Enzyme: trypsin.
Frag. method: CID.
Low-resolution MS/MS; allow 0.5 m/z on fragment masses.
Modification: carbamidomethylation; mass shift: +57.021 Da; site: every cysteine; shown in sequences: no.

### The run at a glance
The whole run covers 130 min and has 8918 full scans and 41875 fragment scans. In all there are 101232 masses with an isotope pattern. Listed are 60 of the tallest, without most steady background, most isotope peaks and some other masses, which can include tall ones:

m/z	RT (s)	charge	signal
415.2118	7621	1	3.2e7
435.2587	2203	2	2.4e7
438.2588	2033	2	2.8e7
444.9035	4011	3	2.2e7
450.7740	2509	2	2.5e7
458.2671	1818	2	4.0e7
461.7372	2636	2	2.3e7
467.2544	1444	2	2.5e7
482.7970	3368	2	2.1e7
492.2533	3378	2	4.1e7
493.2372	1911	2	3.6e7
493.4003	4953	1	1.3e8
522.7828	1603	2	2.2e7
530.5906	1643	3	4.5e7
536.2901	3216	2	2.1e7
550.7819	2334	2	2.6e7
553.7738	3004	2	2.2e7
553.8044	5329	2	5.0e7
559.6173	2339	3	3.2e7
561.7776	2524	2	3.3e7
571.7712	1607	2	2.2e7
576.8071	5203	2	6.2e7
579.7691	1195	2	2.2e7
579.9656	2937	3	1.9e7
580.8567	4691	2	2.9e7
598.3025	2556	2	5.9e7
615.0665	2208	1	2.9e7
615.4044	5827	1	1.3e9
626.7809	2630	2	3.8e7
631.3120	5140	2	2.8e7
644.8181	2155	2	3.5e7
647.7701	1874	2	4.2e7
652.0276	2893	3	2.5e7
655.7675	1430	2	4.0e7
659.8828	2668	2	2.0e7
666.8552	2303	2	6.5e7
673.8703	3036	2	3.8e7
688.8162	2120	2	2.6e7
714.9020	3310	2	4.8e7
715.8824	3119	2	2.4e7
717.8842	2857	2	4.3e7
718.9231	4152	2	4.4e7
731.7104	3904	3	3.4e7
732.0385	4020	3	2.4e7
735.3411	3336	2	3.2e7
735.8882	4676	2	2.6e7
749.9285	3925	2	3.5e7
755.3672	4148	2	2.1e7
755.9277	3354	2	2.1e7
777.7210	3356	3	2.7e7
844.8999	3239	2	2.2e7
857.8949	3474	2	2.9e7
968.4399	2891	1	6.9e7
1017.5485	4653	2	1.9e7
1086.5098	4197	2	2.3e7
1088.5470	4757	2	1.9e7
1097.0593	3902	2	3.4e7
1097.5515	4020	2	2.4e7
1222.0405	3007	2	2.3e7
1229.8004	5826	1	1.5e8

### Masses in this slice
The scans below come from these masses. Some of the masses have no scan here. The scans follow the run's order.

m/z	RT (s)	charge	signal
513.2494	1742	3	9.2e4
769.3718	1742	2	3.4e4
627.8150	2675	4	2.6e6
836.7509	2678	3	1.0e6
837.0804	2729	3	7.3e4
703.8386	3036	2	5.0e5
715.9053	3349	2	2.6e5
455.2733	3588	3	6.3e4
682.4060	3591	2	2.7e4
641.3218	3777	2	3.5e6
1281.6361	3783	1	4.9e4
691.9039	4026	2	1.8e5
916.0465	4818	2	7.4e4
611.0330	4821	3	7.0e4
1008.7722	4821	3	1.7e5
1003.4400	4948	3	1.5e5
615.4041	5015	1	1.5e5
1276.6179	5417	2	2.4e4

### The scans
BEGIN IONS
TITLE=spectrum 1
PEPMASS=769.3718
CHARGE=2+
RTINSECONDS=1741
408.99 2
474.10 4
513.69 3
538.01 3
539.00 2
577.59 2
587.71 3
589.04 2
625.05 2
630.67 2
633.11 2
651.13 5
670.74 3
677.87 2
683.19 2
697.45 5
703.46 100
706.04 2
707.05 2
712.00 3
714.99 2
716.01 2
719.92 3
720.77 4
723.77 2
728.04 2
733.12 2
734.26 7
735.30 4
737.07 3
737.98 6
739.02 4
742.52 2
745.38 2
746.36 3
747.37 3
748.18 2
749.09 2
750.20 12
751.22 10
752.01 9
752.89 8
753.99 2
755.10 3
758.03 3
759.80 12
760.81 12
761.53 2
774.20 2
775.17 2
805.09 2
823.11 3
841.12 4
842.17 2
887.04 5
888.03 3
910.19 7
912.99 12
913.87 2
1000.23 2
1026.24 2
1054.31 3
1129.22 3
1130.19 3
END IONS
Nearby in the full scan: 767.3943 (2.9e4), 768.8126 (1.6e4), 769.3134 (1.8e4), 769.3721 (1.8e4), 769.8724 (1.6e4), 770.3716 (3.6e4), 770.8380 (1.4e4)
Call: DGHVEIIANDQGNR (99%)
Annotated peaks: 474.10 = y4, 538.01 = b5, 651.13 = b6, 703.46 = y6, 746.36 = b7-18, 774.20 = y7, 1000.23 = y9

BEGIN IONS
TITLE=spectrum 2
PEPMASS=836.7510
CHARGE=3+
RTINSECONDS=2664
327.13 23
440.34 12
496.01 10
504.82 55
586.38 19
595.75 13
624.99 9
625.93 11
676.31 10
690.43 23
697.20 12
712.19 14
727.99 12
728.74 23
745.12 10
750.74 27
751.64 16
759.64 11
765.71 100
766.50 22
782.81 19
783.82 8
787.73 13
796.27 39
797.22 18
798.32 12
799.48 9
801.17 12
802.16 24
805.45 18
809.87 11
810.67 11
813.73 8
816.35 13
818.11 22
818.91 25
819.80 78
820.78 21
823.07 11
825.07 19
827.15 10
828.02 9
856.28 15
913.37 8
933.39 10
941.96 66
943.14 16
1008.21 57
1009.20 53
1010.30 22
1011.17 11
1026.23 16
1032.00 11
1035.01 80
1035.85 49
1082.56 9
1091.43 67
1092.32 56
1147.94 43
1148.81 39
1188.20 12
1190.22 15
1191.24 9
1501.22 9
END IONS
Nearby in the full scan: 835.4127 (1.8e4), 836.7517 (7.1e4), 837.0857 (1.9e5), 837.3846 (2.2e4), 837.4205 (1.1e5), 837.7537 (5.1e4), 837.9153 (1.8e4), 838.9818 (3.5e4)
Call: NVIIWGNHSSTQYPDVNHATVR (99%)
Annotated peaks: 327.13 = b3, 440.34 = b4, 504.82 = y9^2, 586.38 = y10^2, 690.43 = y18^3, 697.20 = y6, 712.19 = b19^3, 727.99 = y19^3, 750.74 = b13^2, 765.71 = y20^3, 787.73 = y14^2, 796.27 = y7, 856.28 = y15^2, 913.37 = y16^2, 941.96 = y17^2, 1008.21 = y9, 1032.00 = b18^2, 1035.01 = y18^2, 1082.56 = y19-18^2, 1091.43 = y19^2, 1147.94 = y20^2

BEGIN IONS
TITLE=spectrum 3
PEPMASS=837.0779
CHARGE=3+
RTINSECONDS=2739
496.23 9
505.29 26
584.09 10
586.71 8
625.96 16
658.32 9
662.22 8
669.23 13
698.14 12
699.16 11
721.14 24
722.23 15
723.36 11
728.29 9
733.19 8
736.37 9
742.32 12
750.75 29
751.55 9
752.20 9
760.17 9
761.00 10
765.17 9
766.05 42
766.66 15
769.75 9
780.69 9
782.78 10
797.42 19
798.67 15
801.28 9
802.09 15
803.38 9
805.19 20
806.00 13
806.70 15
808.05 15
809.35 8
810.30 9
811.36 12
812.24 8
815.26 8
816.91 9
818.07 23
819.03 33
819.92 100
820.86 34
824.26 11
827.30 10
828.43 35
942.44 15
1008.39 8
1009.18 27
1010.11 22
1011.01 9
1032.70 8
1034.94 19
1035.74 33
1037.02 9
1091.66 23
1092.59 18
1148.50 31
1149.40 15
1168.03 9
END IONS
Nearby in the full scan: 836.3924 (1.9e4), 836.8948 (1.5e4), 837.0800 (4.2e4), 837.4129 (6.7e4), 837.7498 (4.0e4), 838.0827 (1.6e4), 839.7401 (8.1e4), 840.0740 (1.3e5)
Relative to scan 2, the neutral mass is about 0.98 Da heavier. The peaks in common include that scan's b13^2, y17^2 and y20^3.
Call: NVIIWGNHSSTQYPDVN(deam)HATVR (70%); anything else (30%)
Annotated peaks: 669.23 = b12^2, 698.14 = y6, 750.75 = b13^2, 766.05 = y20^3, 797.42 = y7 or b7, 942.44 = y17^2, 1009.18 = y9, 1010.11 = y9 isotope, 1032.70 = b18^2, 1035.74 = y18^2, 1148.50 = y20^2, 1168.03 = b21^2

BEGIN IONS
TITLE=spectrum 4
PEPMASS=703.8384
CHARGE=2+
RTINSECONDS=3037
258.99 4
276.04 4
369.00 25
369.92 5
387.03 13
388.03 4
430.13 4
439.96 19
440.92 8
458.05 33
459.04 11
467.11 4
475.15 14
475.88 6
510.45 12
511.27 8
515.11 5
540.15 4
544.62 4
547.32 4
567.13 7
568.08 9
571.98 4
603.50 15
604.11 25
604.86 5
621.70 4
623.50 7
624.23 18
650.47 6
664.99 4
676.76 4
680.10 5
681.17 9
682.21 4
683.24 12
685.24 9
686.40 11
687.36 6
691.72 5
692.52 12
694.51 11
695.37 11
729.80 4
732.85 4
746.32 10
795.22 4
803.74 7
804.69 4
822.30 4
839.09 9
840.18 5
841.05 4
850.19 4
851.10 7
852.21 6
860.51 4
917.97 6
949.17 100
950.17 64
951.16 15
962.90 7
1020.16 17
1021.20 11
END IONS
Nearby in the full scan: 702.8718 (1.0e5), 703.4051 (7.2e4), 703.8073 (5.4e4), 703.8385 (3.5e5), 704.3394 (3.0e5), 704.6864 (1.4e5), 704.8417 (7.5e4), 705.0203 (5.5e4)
Call: EAWAPGDLGYATR (99%)
Annotated peaks: 258.99 = y2-17, 276.04 = y2, 369.00 = b3-18, 369.92 = b3-18 isotope, 387.03 = b3, 388.03 = b3 isotope, 430.13 = a4, 439.96 = b4-18, 458.05 = b4, 459.04 = b4 isotope, 475.15 = y9^2, 567.13 = y5, 680.10 = y6, 694.51 = p-18^2, 795.22 = y7, 822.30 = b8-18, 949.17 = y9, 950.17 = y9 isotope, 1020.16 = y10, 1021.20 = y10 isotope

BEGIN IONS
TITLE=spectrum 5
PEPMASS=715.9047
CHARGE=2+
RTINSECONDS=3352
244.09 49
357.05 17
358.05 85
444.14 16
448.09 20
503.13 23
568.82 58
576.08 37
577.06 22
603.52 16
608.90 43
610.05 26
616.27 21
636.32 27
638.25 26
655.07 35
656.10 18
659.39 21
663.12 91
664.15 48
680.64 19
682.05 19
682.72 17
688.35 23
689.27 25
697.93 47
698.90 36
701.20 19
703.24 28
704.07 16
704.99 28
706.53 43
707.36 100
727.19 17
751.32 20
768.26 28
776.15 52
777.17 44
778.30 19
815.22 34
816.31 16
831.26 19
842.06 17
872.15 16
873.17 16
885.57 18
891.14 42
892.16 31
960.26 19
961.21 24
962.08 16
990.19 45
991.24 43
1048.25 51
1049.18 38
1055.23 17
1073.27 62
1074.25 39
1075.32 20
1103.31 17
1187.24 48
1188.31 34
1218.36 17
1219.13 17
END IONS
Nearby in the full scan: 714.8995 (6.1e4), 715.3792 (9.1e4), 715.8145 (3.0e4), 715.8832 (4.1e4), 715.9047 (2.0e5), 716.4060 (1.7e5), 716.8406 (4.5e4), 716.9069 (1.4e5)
Call: VLAVSNAISFANPK (99%)
Annotated peaks: 244.09 = y2, 358.05 = y3, 576.08 = y5, 655.07 = b7, 656.10 = b7 isotope, 663.12 = y6, 664.15 = y6 isotope, 706.53 = p-18^2, 751.32 = b8-17, 768.26 = b8, 776.15 = y7, 961.21 = y9, 962.08 = y9 isotope, 1048.25 = y10, 1049.18 = y10 isotope, 1055.23 = b11-18, 1073.27 = b11, 1074.25 = b11 isotope, 1187.24 = b12, 1188.31 = b12 isotope, 1218.36 = y12

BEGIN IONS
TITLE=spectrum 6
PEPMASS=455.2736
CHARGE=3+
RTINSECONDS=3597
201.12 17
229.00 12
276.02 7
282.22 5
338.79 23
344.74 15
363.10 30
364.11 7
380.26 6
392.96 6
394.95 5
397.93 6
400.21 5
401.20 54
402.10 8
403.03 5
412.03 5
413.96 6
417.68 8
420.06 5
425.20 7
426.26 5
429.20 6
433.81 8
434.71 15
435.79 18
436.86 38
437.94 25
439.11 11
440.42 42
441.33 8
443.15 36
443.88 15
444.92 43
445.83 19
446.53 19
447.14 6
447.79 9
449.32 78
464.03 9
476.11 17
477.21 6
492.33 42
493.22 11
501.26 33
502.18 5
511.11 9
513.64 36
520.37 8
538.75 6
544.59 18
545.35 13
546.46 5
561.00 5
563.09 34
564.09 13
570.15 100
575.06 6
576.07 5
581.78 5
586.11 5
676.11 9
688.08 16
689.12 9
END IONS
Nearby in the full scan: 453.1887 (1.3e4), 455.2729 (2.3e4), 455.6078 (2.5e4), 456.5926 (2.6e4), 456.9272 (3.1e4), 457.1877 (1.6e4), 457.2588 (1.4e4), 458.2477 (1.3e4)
Call: HGILPGILSLSTR (99%)
Annotated peaks: 276.02 = y2, 338.79 = y6^2, 344.74 = b7^2, 363.10 = y3, 364.11 = y3 isotope, 401.20 = b8^2, 435.79 = b9-18^2, 444.92 = b9^2, 449.32 = p-18^3, 476.11 = y4, 477.21 = y4 isotope, 492.33 = b10-18^2, 501.26 = b10^2, 544.59 = b11^2, 563.09 = y5, 564.09 = y5 isotope, 575.06 = b6, 676.11 = y6, 688.08 = b7, 689.12 = b7 isotope

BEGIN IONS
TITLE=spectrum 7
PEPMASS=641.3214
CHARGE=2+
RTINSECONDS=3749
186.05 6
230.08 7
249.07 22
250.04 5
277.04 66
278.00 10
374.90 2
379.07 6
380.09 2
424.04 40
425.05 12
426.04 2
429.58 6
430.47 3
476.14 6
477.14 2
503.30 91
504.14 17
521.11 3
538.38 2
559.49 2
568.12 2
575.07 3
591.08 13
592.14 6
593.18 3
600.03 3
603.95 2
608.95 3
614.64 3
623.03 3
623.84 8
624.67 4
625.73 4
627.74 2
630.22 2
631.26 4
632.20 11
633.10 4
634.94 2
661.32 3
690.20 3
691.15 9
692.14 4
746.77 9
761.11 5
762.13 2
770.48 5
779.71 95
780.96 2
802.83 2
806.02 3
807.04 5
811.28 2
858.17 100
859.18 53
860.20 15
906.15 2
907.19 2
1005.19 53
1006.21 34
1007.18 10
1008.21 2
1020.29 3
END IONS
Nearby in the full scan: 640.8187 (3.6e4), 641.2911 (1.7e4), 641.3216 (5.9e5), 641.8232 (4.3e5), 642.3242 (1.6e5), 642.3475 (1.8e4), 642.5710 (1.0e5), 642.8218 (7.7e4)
Call: FEFPAVDTLDK (99%)
Annotated peaks: 249.07 = a2, 277.04 = b2, 374.90 = y3, 424.04 = b3, 425.05 = b3 isotope, 429.58 = y8^2, 476.14 = y4, 477.14 = y4 isotope, 503.30 = y9^2, 521.11 = b4, 591.08 = y5, 632.20 = p-18^2, 690.20 = y6, 691.15 = b6, 692.14 = b6 isotope, 761.11 = y7, 762.13 = y7 isotope, 858.17 = y8, 859.18 = y8 isotope, 1005.19 = y9, 1006.21 = y9 isotope, 1020.29 = b9

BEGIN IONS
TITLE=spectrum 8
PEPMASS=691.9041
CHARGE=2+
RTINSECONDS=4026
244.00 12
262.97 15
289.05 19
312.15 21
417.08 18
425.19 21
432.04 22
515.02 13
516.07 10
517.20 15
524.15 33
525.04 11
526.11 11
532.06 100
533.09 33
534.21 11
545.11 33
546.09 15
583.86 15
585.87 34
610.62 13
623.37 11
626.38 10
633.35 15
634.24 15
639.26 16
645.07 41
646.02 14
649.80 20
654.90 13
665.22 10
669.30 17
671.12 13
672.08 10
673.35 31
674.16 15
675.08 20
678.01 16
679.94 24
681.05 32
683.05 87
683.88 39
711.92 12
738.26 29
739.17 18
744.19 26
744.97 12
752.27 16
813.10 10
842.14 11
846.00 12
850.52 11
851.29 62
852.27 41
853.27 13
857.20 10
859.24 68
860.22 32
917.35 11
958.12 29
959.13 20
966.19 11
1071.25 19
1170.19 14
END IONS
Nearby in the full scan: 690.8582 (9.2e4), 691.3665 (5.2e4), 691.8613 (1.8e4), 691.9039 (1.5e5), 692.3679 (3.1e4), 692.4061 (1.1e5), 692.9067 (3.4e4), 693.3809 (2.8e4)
Call: LVVIVDVLDQNR (50%); LVVIVDVIDQNR (50%)
The sequence fits with Ile and with Leu.
Annotated peaks under the best match: 289.05 = y2, 312.15 = b3, 417.08 = y3, 425.19 = b4, 515.02 = y4-17, 524.15 = b5, 525.04 = b5 isotope, 532.06 = y4, 533.09 = y4 isotope, 585.87 = y10^2, 639.26 = b6, 645.07 = y5, 646.02 = y5 isotope, 683.05 = p-18^2, 738.26 = b7, 739.17 = b7 isotope, 744.19 = y6, 851.29 = b8, 852.27 = b8 isotope, 859.24 = y7, 860.22 = y7 isotope, 958.12 = y8, 959.13 = y8 isotope, 966.19 = b9, 1071.25 = y9

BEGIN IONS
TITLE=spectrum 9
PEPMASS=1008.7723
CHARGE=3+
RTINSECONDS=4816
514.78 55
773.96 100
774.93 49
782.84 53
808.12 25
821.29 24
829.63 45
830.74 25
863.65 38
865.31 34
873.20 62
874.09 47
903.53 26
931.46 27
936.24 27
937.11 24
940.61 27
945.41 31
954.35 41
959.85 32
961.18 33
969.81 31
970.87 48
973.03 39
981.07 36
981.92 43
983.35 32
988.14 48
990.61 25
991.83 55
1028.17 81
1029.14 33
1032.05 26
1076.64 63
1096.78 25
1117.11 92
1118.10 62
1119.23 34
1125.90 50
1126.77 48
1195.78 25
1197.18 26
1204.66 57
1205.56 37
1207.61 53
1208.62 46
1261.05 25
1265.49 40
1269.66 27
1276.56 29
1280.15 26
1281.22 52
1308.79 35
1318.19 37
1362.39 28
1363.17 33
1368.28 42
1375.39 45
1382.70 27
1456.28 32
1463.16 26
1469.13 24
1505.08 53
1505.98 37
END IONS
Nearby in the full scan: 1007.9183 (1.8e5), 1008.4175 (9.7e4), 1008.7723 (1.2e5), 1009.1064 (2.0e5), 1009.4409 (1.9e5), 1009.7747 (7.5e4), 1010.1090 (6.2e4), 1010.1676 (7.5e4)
Call: M(ox)NELLSEEGKDFFTSYDEVYDSFDK (99%)
Annotated peaks: 773.96 = y6, 774.93 = y6 isotope, 808.12 = y13^2, 829.63 = b14^2, 873.20 = y7, 954.35 = b16^2, 1032.05 = y17^2, 1076.64 = b18^2, 1096.78 = y18^2, 1117.11 = y9, 1118.10 = y9 isotope, 1125.90 = b19^2, 1195.78 = y20-17^2 or y20-18^2, 1204.66 = y20^2, 1207.61 = b20^2, 1261.05 = y21^2, 1280.15 = y10

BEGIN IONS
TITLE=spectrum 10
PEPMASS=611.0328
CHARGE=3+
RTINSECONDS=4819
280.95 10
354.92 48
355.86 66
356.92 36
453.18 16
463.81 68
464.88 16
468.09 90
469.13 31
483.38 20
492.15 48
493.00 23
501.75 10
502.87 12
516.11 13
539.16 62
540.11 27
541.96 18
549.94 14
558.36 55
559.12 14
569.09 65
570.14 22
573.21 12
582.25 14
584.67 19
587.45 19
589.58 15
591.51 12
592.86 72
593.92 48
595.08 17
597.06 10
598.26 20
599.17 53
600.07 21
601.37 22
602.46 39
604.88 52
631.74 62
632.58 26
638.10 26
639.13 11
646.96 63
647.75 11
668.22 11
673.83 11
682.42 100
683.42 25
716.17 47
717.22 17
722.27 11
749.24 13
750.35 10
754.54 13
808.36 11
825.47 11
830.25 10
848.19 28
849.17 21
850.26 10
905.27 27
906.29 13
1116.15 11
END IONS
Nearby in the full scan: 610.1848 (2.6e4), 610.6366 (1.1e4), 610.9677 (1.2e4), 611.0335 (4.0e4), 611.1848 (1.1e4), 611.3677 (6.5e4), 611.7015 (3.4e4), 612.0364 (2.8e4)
Call: PLTQVPLVGPLFTPPVR (99%)
Annotated peaks: 453.18 = b9^2, 463.81 = y8^2, 468.09 = y4, 469.13 = y4 isotope, 492.15 = y9^2, 501.75 = b10^2, 539.16 = b5, 540.11 = b5 isotope, 541.96 = y10^2, 558.36 = b11^2, 569.09 = y5, 570.14 = y5 isotope, 598.26 = y11^2, 604.88 = p-18^3, 631.74 = b12^2, 646.96 = y12^2, 682.42 = b13^2, 716.17 = y6, 717.22 = y6 isotope, 749.24 = b7, 830.25 = b8-18, 905.27 = b9, 906.29 = b9 isotope

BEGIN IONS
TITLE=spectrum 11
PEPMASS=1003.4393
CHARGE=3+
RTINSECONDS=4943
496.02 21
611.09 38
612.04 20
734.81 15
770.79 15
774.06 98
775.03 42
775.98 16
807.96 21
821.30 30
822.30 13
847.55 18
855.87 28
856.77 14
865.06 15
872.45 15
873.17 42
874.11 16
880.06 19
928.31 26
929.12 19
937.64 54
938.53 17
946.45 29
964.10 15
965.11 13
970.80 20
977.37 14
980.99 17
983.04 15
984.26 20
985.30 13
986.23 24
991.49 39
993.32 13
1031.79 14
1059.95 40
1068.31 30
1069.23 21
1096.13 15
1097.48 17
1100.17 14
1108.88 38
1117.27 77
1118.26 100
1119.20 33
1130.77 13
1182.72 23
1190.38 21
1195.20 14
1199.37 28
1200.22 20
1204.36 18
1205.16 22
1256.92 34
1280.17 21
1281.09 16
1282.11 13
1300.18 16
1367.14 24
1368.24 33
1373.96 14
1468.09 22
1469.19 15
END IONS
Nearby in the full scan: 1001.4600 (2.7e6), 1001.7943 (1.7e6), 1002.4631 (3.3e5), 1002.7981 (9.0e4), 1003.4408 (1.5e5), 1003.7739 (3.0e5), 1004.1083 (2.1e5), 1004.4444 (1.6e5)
Relative to scan 9, this peptide measures about 16.00 Da lighter. The peaks in common include scan 9's y6, y7, y9, y17^2 and y20^2. Shifted by that mass, divided by the ion's charge: scan 9's b14^2 to 821.30, b16^2 to 946.45, b18^2 to 1068.31, b19^2 to 1118.26, b20^2 to 1199.37.
Call: MNELLSEEGKDFFTSYDEVYDSFDK (99%)
Annotated peaks: 496.02 = y4, 611.09 = y5, 612.04 = y5 isotope, 734.81 = y12^2, 770.79 = b13^2, 774.06 = y6, 775.03 = y6 isotope, 821.30 = b14^2, 855.87 = b15-18^2, 873.17 = y7, 874.11 = y7 isotope, 946.45 = b16^2, 984.26 = y8-18, 985.30 = y8-18 isotope, 986.23 = b9-17, 1031.79 = y17^2, 1068.31 = b18^2, 1096.13 = y18^2, 1108.88 = b19-18^2, 1117.27 = y9, 1118.26 = b19^2, 1190.38 = b20-18^2, 1199.37 = b20^2, 1204.36 = y20^2, 1256.92 = b21^2, 1373.96 = b23^2

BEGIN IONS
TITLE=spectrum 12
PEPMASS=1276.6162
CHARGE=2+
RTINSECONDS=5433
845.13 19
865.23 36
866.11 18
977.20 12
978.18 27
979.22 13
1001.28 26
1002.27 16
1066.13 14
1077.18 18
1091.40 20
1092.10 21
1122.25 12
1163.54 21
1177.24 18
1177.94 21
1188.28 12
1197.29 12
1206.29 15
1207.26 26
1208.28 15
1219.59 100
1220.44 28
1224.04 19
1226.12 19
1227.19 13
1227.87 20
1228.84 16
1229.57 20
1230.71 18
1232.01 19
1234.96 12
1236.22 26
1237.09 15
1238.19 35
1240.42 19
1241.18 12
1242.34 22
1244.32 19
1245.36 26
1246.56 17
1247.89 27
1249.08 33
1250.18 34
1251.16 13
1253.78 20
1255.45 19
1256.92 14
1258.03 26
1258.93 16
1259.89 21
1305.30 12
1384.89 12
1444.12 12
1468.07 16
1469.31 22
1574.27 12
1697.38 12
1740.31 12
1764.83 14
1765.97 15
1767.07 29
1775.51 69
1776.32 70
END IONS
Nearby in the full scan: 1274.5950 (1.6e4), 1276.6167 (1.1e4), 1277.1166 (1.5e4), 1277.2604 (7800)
Call: TGPDPSWDVEYVEVIAFTDNAVK (50%); anything else (50%)
Annotated peaks: 865.23 = y8, 866.11 = y8 isotope, 978.18 = y9, 979.22 = y9 isotope, 1091.40 = y19^2, 1206.29 = y11, 1226.12 = y22^2

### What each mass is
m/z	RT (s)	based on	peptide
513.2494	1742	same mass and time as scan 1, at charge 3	DGHVEIIANDQGNR
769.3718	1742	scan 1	DGHVEIIANDQGNR
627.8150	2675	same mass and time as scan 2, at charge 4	NVIIWGNHSSTQYPDVNHATVR
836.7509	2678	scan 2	NVIIWGNHSSTQYPDVNHATVR
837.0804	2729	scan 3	NVIIWGNHSSTQYPDVN(deam)HATVR (uncertain)
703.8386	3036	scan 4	EAWAPGDLGYATR
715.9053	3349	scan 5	VLAVSNAISFANPK
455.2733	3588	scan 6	HGILPGILSLSTR
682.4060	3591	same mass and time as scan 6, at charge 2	HGILPGILSLSTR
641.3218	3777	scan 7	FEFPAVDTLDK
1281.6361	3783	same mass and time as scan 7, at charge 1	FEFPAVDTLDK
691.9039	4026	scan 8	LVVIVDVLDQNR (I or L uncertain)
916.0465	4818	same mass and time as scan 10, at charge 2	PLTQVPLVGPLFTPPVR
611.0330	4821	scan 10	PLTQVPLVGPLFTPPVR
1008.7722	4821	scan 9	M(ox)NELLSEEGKDFFTSYDEVYDSFDK
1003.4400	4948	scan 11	MNELLSEEGKDFFTSYDEVYDSFDK
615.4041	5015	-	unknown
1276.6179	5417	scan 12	TGPDPSWDVEYVEVIAFTDNAVK (uncertain)